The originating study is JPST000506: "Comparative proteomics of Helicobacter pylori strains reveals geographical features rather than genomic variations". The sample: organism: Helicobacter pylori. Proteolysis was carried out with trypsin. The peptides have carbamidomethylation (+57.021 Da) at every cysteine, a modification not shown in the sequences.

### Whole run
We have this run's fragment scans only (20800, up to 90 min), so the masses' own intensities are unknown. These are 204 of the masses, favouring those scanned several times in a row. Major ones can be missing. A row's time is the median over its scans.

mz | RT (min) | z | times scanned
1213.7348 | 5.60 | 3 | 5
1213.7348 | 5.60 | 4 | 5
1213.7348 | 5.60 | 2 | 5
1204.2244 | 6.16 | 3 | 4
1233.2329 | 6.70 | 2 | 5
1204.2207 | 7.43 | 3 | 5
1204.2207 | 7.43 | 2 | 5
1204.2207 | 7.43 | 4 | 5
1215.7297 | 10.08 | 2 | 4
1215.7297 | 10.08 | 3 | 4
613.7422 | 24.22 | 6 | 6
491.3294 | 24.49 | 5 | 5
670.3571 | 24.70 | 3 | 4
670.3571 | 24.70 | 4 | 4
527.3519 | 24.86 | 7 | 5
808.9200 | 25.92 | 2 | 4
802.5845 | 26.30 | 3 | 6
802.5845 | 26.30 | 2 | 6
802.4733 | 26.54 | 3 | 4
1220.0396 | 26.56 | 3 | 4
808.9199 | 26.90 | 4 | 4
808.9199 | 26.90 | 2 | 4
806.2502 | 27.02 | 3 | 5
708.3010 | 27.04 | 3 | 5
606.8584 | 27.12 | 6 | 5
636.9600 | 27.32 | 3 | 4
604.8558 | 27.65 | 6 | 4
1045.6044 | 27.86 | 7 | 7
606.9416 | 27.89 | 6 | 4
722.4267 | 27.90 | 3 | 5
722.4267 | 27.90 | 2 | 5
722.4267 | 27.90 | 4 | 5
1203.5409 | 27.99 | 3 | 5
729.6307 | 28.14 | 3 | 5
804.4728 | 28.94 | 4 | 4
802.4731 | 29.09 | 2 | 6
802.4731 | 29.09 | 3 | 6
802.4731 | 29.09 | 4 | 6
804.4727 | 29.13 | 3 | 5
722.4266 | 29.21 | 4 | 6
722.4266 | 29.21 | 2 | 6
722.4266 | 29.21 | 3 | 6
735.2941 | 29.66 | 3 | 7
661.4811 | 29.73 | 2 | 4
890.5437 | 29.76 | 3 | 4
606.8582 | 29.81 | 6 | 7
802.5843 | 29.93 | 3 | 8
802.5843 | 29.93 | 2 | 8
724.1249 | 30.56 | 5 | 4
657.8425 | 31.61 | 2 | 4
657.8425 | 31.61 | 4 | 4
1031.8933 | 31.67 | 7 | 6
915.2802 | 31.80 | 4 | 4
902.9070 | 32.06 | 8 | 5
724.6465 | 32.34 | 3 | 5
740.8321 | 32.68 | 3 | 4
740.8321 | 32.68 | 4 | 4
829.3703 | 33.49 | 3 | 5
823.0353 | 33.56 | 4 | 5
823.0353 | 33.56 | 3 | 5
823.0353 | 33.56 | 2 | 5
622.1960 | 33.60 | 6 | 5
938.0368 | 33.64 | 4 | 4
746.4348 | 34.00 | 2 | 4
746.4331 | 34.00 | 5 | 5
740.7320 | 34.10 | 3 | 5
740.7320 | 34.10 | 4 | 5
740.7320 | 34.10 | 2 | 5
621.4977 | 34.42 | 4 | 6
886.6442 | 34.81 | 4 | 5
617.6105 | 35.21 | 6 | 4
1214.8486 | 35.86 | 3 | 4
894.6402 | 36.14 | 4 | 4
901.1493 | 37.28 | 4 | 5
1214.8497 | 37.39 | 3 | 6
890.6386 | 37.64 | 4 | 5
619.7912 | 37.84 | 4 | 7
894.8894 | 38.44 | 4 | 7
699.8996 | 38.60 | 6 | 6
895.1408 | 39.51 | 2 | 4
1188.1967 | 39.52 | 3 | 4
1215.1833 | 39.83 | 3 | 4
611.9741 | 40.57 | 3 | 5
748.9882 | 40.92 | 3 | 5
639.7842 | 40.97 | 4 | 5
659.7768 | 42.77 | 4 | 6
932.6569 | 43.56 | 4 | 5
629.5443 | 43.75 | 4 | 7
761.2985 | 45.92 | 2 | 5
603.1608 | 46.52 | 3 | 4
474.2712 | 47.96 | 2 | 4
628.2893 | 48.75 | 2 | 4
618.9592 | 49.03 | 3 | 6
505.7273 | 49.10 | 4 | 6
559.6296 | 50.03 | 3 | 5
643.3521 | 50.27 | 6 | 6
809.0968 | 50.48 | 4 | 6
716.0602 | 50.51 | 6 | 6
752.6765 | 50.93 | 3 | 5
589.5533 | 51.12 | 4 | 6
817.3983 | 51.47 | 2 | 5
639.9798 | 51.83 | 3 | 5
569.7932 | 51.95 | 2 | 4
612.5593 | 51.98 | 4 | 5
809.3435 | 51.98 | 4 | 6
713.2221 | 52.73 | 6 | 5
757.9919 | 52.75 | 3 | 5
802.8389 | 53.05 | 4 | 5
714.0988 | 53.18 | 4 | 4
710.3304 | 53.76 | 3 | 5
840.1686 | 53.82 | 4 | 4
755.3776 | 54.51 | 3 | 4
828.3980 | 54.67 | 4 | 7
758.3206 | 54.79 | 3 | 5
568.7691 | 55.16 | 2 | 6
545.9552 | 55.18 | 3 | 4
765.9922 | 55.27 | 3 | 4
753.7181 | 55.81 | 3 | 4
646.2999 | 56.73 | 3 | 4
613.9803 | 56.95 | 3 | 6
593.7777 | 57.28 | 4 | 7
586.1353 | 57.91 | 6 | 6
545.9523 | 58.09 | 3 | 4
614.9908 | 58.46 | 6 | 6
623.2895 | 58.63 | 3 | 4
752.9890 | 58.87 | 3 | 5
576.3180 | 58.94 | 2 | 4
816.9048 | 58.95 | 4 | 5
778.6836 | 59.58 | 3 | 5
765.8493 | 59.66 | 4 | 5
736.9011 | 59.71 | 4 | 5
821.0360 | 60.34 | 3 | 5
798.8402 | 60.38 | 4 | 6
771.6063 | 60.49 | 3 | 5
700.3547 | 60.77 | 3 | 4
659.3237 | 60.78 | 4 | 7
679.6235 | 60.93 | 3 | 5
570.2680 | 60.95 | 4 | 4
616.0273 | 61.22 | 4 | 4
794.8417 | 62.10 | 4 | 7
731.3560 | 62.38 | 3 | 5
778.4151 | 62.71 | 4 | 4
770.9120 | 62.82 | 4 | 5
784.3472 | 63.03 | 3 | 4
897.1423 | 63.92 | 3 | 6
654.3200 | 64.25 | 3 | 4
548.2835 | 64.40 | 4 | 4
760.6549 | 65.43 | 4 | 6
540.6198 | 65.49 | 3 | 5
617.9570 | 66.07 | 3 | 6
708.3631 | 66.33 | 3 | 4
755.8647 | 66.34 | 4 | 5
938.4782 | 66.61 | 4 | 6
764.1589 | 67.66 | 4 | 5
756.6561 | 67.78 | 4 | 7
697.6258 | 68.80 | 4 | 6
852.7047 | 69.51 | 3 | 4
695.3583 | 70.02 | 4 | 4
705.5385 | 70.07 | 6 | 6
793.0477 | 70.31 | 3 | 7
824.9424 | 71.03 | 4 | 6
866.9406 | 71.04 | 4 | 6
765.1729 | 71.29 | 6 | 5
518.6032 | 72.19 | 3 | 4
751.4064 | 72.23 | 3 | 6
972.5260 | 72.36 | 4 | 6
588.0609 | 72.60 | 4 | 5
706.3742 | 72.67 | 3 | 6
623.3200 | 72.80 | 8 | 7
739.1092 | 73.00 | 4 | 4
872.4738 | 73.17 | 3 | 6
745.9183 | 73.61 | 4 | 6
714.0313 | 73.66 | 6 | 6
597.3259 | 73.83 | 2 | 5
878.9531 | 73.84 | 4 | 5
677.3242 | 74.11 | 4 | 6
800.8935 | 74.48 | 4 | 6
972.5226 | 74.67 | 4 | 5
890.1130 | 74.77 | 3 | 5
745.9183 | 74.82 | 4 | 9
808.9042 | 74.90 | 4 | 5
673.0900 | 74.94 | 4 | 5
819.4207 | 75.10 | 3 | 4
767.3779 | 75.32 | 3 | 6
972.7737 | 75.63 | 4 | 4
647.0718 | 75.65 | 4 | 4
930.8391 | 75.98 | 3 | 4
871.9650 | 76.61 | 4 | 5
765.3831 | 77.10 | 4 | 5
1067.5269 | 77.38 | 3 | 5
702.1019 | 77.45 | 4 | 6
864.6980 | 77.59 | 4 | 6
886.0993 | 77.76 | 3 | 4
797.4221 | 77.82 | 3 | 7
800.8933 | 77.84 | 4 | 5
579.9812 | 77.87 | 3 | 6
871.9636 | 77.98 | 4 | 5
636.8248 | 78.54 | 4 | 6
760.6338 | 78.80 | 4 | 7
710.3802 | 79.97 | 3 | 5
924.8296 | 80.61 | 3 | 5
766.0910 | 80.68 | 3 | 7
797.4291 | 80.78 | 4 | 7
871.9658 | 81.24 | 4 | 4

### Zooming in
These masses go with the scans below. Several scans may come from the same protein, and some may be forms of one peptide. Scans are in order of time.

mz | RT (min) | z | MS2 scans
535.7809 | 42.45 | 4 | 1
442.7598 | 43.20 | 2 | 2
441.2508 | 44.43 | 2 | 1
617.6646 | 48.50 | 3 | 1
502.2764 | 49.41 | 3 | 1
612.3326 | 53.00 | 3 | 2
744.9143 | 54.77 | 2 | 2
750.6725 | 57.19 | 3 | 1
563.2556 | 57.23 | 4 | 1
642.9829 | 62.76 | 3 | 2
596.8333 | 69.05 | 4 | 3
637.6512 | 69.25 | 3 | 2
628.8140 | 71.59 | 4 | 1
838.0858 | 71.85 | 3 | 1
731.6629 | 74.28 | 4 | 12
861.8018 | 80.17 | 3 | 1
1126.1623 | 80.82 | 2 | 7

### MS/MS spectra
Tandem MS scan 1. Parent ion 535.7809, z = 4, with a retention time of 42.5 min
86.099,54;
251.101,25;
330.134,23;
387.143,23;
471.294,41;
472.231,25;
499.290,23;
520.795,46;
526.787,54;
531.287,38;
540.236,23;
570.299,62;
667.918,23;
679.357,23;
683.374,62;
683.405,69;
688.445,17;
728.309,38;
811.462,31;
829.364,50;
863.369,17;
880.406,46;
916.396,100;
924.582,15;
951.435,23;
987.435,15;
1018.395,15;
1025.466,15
Annotation: y8 = 916.396, b5 = 570.299, b6 = 683.374, Imm-L/I = 86.099, y7 = 829.364, b9++ = 520.795, QIKT internal = 471.294, y6 = 728.309, y4 = 540.236, y9 = 987.435
Peptide call: DRVAQIKTQIASTTSDYDK (90%)

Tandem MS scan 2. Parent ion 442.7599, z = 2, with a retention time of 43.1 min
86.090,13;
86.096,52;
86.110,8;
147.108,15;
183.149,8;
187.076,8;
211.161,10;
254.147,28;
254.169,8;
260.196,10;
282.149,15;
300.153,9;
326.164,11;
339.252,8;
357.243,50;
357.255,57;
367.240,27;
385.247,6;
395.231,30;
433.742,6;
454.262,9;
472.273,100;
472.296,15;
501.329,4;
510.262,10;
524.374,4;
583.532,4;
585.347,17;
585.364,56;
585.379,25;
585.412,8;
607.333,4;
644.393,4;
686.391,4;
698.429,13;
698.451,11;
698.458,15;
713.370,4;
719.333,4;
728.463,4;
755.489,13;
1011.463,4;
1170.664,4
Annotation: y4 = 472.273, y3 = 357.255, y5 = 585.364, Imm-L/I = 86.096, b4-H2O = 395.231, b3-H2O = 282.149, y6 = 698.451, y2 = 260.196, b5-H2O = 510.262, b3 = 300.153, y4-H2O = 454.262
Peptide call: EGIIDPLK (99%)

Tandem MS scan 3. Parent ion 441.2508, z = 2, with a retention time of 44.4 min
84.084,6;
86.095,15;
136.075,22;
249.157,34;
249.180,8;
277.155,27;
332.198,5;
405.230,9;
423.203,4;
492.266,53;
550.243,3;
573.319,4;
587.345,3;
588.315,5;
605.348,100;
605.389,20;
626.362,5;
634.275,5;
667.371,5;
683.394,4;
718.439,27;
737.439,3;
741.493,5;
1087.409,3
Annotation: y5 = 605.348, y4 = 492.266, a2 = 249.157, b2 = 277.155, y6 = 718.439, Imm-Y = 136.075, Imm-L/I = 86.095, y3 = 405.230, y5-NH3 = 588.315, y5-H2O = 587.345
Peptide call: YLISMVR (99%)

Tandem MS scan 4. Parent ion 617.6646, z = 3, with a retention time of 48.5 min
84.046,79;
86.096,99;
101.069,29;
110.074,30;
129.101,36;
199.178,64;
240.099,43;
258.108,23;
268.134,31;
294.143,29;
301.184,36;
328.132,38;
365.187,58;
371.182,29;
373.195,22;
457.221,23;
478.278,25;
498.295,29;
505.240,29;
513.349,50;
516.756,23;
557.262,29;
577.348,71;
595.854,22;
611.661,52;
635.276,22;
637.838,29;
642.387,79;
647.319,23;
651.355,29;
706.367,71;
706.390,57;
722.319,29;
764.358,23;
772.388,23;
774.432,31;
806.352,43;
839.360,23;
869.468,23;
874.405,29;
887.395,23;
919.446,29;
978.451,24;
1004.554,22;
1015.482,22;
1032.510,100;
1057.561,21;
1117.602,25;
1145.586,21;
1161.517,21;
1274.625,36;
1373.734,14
Annotation: b9 = 1032.510, Imm-L/I = 86.096, y5 = 577.348, a2 = 199.178, y3 = 365.187, y6 = 706.390, prec-H2O+++ = 611.661, y1-H2O = 129.101, y3-CH4SO = 301.184, b11 = 1274.625, y2 = 294.143, b4 = 498.295, y4 = 478.278, a10 = 1117.602, b9++ = 516.756, b9-NH3 = 1015.482, b10 = 1145.586
Peptide call: IIDRFESNGLEVIAM(ox)K (90%)

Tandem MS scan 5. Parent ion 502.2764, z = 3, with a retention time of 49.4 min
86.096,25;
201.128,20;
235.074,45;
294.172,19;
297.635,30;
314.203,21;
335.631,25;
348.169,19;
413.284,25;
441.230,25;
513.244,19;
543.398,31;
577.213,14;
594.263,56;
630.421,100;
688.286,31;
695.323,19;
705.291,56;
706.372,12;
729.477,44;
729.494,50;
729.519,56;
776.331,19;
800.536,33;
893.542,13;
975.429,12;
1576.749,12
Annotation: y6 = 630.421, b6 = 705.291, y7 = 729.494, b2 = 235.074, y8 = 800.536, y5 = 543.398, y4-NH3 = 413.284, Imm-L/I = 86.096, y2-NH3 = 201.128, b7 = 776.331
Peptide call: M(ox)SLDNQAVSILVAK (90%)

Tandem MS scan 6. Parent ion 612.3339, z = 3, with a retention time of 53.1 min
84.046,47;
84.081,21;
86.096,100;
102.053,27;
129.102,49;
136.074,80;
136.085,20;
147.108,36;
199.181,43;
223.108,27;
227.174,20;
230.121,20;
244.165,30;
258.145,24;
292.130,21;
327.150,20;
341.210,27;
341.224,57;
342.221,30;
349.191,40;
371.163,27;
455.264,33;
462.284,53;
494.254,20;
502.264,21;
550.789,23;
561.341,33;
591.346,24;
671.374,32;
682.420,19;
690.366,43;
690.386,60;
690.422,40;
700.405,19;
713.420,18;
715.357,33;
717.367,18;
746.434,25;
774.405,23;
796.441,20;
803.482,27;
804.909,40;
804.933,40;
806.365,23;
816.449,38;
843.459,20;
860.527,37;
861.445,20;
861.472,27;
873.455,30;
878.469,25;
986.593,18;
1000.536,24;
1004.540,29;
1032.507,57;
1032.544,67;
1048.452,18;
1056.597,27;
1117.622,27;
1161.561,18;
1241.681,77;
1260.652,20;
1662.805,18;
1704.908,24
Relative to scan 4, the neutral mass is about 15.99 Da lighter. Shared peaks include that scan's b9. Moved by the same mass: scan 4's y3 to 349.191, y6 to 690.386.
Annotation: Imm-L/I = 86.096, y6 = 690.386, b9 = 1032.507, y1-H2O = 129.102, a2 = 199.181, y3 = 349.191, y14++ = 804.909, y5 = 561.341, Imm-E = 102.053, y7 = 803.482, b6 = 774.405, Imm-K-NH3 = 84.081, y8-NH3 = 843.459, b2 = 227.174, b7 = 861.445
Peptide call: IIDRFESNGLEVIAMK (90%)

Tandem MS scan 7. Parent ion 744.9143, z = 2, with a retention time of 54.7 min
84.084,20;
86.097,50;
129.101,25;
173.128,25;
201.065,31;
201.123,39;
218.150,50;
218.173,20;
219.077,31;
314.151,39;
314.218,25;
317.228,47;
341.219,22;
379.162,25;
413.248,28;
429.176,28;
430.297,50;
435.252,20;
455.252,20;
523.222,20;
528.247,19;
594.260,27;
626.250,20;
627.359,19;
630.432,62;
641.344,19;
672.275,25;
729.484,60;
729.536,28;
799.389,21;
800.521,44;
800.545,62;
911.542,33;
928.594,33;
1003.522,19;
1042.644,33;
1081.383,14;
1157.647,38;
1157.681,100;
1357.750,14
Relative to scan 5, the neutral mass is about 15.99 Da lighter. Shared peaks include that scan's y7 and y8. Shifted by that mass: that scan's b2 to 219.077.
Annotation: y7 = 729.484, y4 = 430.297, Imm-L/I = 86.097, y2 = 218.150, y8 = 800.521, y2-NH3 = 201.123, b3-H2O = 314.151, y11 = 1157.647, y9-NH3 = 911.542, y9 = 928.594, y10 = 1042.644, b2-H2O = 201.065, b2 = 219.077, b4-H2O = 429.176, y1-H2O = 129.101, b6-NH3 = 672.275, y12-NH3++ = 627.359, y13 = 1357.750
Peptide call: MSLDNQAVSILVAK (99%)

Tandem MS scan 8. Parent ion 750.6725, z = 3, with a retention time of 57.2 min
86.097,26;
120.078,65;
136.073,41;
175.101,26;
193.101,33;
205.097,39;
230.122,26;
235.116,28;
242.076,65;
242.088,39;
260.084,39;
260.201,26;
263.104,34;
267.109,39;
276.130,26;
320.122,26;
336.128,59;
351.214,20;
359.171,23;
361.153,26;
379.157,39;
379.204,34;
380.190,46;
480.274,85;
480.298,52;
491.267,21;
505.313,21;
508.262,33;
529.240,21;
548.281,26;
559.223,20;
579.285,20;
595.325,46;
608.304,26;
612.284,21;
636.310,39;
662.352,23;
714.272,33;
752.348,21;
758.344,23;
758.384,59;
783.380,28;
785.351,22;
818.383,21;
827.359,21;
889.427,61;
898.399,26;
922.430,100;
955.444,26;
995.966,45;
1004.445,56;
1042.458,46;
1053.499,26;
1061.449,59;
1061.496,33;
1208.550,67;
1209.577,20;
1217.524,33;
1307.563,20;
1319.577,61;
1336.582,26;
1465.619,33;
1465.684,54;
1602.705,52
Annotation: y16++ = 922.430, y4 = 480.274, y10 = 1208.550, Imm-F = 120.078, b3-H2O = 242.076, y7 = 889.427, y11-NH3 = 1319.577, y6 = 758.384, y9 = 1061.449, y8 = 1004.445, y13 = 1602.705, b10 = 1042.458, y17++ = 995.966, Imm-Y = 136.073, FG internal = 205.097, b3 = 260.084, HE internal = 267.109, DF internal = 263.104, y12 = 1465.619, Imm-L/I = 86.097, y2 = 260.201, y11 = 1336.582, b8 = 785.351
Peptide call: GSDFGALHEQFGDMYDGYIK (99%)

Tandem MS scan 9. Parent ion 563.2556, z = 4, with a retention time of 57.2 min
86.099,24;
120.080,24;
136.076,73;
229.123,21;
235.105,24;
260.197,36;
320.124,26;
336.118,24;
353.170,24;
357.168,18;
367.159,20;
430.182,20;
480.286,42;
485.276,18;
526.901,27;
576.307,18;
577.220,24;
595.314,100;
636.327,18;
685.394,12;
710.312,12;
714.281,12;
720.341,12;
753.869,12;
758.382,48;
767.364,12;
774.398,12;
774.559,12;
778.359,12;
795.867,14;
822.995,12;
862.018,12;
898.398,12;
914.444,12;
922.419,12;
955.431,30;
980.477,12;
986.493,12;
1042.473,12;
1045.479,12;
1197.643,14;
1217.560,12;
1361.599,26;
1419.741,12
Same neutral mass as scan 8, in a different charge state and at about the same time. The peaks in common include scan 8's b10, y2, y6 and y16++.
Annotation: y5 = 595.314, Imm-Y = 136.076, y6 = 758.382, y4 = 480.286, y2 = 260.197, b13 = 1361.599, DFG internal = 320.124, Imm-L/I = 86.099, Imm-F = 120.080, b8-H2O = 767.364, b10 = 1042.473, y16++ = 922.419
Peptide call: GSDFGALHEQFGDMYDGYIK (90%)

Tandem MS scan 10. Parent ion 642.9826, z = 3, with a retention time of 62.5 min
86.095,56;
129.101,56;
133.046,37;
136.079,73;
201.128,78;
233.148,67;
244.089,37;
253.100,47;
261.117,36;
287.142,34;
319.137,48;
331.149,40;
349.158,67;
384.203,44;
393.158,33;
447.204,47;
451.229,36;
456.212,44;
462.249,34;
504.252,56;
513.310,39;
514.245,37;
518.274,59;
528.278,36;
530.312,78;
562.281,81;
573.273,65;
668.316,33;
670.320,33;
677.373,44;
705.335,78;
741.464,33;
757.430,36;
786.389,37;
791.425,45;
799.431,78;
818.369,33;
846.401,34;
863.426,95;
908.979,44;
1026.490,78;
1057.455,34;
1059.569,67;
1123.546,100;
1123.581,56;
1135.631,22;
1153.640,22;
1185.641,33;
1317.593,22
Annotation: y8 = 1123.546, y6 = 863.426, y8++ = 562.281, b6 = 705.335, y4 = 530.312, y6-CH4SO = 799.431, y7 = 1026.490, Imm-Y = 136.079, b3 = 349.158, b5-NH3 = 573.273, Imm-L/I = 86.095, FLQD internal = 504.252, PYW internal = 447.204, b3-H2O = 331.149, b7-H2O = 786.389, y6-NH3 = 846.401
Peptide call: NSFLQDVPYWM(ox)LQNR (90%)

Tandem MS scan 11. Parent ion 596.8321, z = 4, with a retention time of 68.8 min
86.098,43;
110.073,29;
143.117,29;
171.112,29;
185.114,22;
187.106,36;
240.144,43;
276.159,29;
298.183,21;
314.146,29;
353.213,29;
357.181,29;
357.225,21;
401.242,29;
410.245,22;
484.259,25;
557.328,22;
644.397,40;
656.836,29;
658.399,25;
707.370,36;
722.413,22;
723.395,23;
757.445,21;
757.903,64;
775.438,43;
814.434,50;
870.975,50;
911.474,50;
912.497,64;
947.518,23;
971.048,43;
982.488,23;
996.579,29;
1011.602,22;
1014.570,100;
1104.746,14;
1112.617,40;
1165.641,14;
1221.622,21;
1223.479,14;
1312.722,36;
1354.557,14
Annotation: y18++ = 1014.570, y13++ = 757.903, y7 = 912.497, y15++ = 870.975, y14++ = 814.434, y6 = 775.438, y17++ = 971.048, Imm-L/I = 86.098, y9 = 1112.617, y12++ = 707.370, y2 = 276.159, SSLL internal = 401.242, Imm-H = 110.073, a2 = 143.117, b2 = 171.112, y11++ = 656.836, b8 = 757.445, y10-H2O = 1165.641
Peptide call: AVSVSSLLLTTEATVHEIKEEK (90%)

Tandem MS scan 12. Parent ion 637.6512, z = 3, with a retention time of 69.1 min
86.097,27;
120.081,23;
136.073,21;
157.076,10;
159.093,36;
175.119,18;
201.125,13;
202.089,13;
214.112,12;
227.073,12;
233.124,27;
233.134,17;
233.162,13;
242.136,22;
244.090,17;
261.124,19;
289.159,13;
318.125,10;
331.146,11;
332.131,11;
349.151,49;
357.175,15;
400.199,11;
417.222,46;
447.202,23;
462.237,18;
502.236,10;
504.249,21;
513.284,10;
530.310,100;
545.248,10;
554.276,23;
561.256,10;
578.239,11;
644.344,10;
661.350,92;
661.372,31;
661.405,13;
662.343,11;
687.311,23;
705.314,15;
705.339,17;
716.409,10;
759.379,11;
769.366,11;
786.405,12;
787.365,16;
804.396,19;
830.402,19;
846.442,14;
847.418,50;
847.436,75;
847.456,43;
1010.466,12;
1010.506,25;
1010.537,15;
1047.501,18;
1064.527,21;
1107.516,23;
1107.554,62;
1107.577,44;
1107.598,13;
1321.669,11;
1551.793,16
Against scan 10, the neutral mass is about 15.99 Da lighter. Recurring here: scan 10's b3 and y4. Shifted by that mass, divided by the ion's charge: that scan's y6 to 847.418, y7 to 1010.506, y8 to 1107.554, y8++ to 554.276.
Annotation: y4 = 530.310, y5 = 661.350, y8 = 1107.554, y6 = 847.418, b3 = 349.151, y3 = 417.222, Imm-W = 159.093, Imm-L/I = 86.097, y7 = 1010.506, y8++ = 554.276, b6-H2O = 687.311, Imm-F = 120.081, PYW internal = 447.202, Imm-Y = 136.073, FLQD internal = 504.249, b7 = 804.396, PY internal = 261.124, y6-NH3 = 830.402, y1 = 175.119, b4 = 462.237, b7-NH3 = 787.365, b6 = 705.314, y2 = 289.159, b3-H2O = 331.146, y3-NH3 = 400.199, y4-NH3 = 513.284
Peptide call: NSFLQDVPYWMLQNR (99%)

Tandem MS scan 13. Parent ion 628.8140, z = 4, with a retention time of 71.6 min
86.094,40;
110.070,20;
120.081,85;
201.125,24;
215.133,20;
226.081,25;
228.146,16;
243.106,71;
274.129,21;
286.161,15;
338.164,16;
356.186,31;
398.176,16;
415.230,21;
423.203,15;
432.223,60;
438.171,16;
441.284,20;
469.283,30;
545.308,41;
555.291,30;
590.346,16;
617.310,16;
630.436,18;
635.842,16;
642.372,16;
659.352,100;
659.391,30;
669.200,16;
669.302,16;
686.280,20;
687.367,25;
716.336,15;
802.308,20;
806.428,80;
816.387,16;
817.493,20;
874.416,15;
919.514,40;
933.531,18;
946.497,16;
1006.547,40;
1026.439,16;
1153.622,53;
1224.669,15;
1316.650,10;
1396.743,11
Annotation: y5 = 659.352, Imm-F = 120.081, y6 = 806.428, b3 = 243.106, y3 = 432.223, y9 = 1153.622, y4 = 545.308, Imm-L/I = 86.094, y7 = 919.514, y8 = 1006.547, b4 = 356.186, b5 = 469.283, b3-NH3 = 226.081, b7 = 687.367, IS internal = 201.125, a5 = 441.284, b8 = 816.387, y10 = 1224.669, y12 = 1396.743
Peptide call: NGALISMENGEATAFSLFNIQER (99%)

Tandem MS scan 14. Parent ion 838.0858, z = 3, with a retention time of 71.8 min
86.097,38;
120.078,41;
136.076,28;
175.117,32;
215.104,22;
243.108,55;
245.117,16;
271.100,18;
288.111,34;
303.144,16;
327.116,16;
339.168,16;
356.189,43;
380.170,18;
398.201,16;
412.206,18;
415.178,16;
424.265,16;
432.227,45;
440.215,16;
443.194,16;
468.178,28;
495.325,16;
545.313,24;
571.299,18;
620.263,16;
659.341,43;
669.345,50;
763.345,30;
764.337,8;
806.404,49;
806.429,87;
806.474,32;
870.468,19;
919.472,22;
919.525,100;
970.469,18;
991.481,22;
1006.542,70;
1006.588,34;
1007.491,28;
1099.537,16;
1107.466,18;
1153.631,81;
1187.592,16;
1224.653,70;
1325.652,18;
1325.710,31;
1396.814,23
Same neutral mass as scan 13, in a different charge state and at about the same time. Recurring here: scan 13's b3, b4, y3, y4, y5, y8 and y10.
Annotation: y10 = 1224.653, y8 = 1006.542, b3 = 243.108, b7-H2O = 669.345, y6 = 806.404, y3 = 432.227, b4 = 356.189, y5 = 659.341, Imm-F = 120.078, Imm-L/I = 86.097, y1 = 175.117, y11 = 1325.710, y4 = 545.313, b4-NH3 = 339.168
Peptide call: NGALISMENGEATAFSLFNIQER (90%)

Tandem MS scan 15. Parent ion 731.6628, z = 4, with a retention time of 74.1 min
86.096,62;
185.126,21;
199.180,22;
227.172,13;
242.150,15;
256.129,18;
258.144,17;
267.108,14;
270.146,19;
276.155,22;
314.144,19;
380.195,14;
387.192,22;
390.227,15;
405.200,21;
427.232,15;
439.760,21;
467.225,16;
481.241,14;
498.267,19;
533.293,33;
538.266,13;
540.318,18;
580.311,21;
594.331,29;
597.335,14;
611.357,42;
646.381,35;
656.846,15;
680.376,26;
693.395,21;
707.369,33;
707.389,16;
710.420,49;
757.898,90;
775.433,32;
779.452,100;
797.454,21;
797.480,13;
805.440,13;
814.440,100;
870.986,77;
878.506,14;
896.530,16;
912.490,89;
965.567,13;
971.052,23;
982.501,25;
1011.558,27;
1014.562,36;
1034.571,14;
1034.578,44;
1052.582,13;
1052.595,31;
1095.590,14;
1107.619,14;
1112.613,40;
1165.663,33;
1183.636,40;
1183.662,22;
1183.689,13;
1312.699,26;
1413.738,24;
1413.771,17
Against scan 11, this peptide measures about 539.32 Da heavier. Shared peaks include that scan's y9, y11++, y12++, y13++, y14++, y15++, y17++ and y18++. Shifted by that mass: scan 11's b2 to 710.420 (b7 here).
Annotation: b8-H2O = 779.452, y14++ = 814.440, y13++ = 757.898, y7 = 912.490, y15++ = 870.986, Imm-L/I = 86.096, b7 = 710.420, b6 = 611.357, y10 = 1183.636, y9 = 1112.613, y18++ = 1014.562, y5 = 646.381, y4 = 533.293, y12++ = 707.369, b12-H2O = 1165.663, y6 = 775.433, b6-NH3 = 594.331, y8 = 1011.558, y11 = 1312.699, y12 = 1413.738, y17++ = 971.052, y3-H2O = 387.192, b12 = 1183.662, y2 = 276.155, b2 = 185.126, y3 = 405.200, b7-NH3 = 693.395, b8 = 797.454, b5 = 540.318, y2-H2O = 258.144, b9 = 896.530, ALQN internal = 427.232, LQ internal = 242.150, y11++ = 656.846, HEI internal = 380.195, b9-H2O = 878.506, y20++ = 1107.619, y9-NH3 = 1095.590, y14-H2O++ = 805.440, b11-H2O = 1052.582, b10-H2O = 965.567
Peptide call: IALQNAVSVSSLLLTTEATVHEIKEEK (99%)

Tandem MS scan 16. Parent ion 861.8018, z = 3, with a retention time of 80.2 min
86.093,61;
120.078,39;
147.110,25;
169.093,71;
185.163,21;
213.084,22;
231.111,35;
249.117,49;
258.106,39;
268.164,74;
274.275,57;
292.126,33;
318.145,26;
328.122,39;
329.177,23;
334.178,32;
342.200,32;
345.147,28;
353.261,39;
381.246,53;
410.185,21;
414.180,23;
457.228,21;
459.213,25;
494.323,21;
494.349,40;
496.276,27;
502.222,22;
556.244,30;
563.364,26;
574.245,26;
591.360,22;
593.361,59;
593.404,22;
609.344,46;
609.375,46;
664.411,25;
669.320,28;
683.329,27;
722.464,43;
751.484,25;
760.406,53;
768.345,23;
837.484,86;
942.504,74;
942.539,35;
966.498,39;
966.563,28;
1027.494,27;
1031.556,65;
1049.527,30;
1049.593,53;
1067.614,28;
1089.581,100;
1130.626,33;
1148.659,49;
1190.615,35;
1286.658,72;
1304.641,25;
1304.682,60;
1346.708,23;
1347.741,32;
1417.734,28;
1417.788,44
Annotation: y9 = 1089.581, b8 = 837.484, y8 = 942.504, b3 = 268.164, y11-H2O = 1286.658, y5 = 593.361, b4 = 381.246, Imm-F = 120.078, b9 = 966.498, y10 = 1190.615, GYL internal = 334.178, ILD internal = 342.200, y12 = 1417.734, y6 = 664.411, y11 = 1304.641, b6-H2O = 591.360, LDLD internal = 457.228
Peptide call: PAVILDLDETVLNTFDYAGYLIK (99%)

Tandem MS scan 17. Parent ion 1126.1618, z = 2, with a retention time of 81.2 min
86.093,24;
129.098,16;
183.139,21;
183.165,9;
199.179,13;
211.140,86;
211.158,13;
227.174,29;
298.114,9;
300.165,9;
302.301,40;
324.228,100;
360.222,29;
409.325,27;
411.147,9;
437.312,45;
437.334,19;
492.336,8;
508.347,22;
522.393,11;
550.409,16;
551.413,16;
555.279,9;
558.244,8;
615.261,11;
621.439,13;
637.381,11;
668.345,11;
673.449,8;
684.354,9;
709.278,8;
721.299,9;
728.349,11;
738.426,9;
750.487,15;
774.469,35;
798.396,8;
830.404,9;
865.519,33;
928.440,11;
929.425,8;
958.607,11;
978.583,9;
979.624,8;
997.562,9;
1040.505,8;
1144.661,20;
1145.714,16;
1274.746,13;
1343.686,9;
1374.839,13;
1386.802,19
Annotation: b3 = 324.228, b2 = 211.140, b4 = 437.312, y7 = 774.469, b8 = 865.519, LL internal = 227.174, y3 = 360.222, y11 = 1144.661, y13 = 1386.802, b7 = 750.487, LL-CO internal = 199.179, b6 = 621.439, y9 = 958.607, b9 = 978.583
Peptide call: PLLIIAEDIEGEALTTLVVNK (98%)

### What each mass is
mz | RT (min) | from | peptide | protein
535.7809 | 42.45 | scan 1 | DRVAQIKTQIASTTSDYDK | groEL
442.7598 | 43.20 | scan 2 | EGIIDPLK | groEL
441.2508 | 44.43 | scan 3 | YLISMVR | Uncharacterized protein (A0A7K1P1W6)
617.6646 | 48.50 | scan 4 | IIDRFESNGLEVIAM(ox)K | ndk
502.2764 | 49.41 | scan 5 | M(ox)SLDNQAVSILVAK | a variant or close relative of Tumor necrosis factor alpha-inducing protein (A0A1V3BF18)
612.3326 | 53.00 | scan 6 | IIDRFESNGLEVIAMK | ndk
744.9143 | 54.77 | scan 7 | MSLDNQAVSILVAK | a variant or close relative of Tumor necrosis factor alpha-inducing protein (A0A1V3BF18)
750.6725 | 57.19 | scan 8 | GSDFGALHEQFGDMYDGYIK | Uncharacterized protein (A0A7K1P1W6)
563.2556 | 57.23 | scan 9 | GSDFGALHEQFGDMYDGYIK | Uncharacterized protein (A0A7K1P1W6)
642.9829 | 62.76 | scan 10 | NSFLQDVPYWM(ox)LQNR | Tumor necrosis factor alpha-inducing protein (A0A1V3BF18)
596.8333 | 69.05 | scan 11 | AVSVSSLLLTTEATVHEIKEEK | groEL
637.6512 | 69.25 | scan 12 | NSFLQDVPYWMLQNR | Tumor necrosis factor alpha-inducing protein (A0A1V3BF18)
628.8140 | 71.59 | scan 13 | NGALISMENGEATAFSLFNIQER | bipA
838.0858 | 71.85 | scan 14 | NGALISMENGEATAFSLFNIQER | bipA
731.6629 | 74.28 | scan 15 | IALQNAVSVSSLLLTTEATVHEIKEEK | groEL
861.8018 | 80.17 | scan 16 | PAVILDLDETVLNTFDYAGYLIK | 5'-nucleotidase, lipoprotein e(P4) family (A0ABD7CDB6)
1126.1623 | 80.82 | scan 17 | PLLIIAEDIEGEALTTLVVNK | groEL

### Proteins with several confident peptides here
- Scans 1, 2, 11, 15 and 17: 5 peptides of Chaperonin GroEL (groEL, P42383). These scans cover residues 245-265, 343-361, 488-495 and 499-525 of its 546 residues.
- Scans 3, 8 and 9: 2 peptides of Uncharacterized protein (F7218_07575, A0A7K1P1W6). These scans cover residues 139-165 of its 289 residues.
- Scans 5, 7, 10 and 12: 2 peptides of Tumor necrosis factor alpha-inducing protein (B0X41_04815, A0A1V3BF18) or of its close relatives.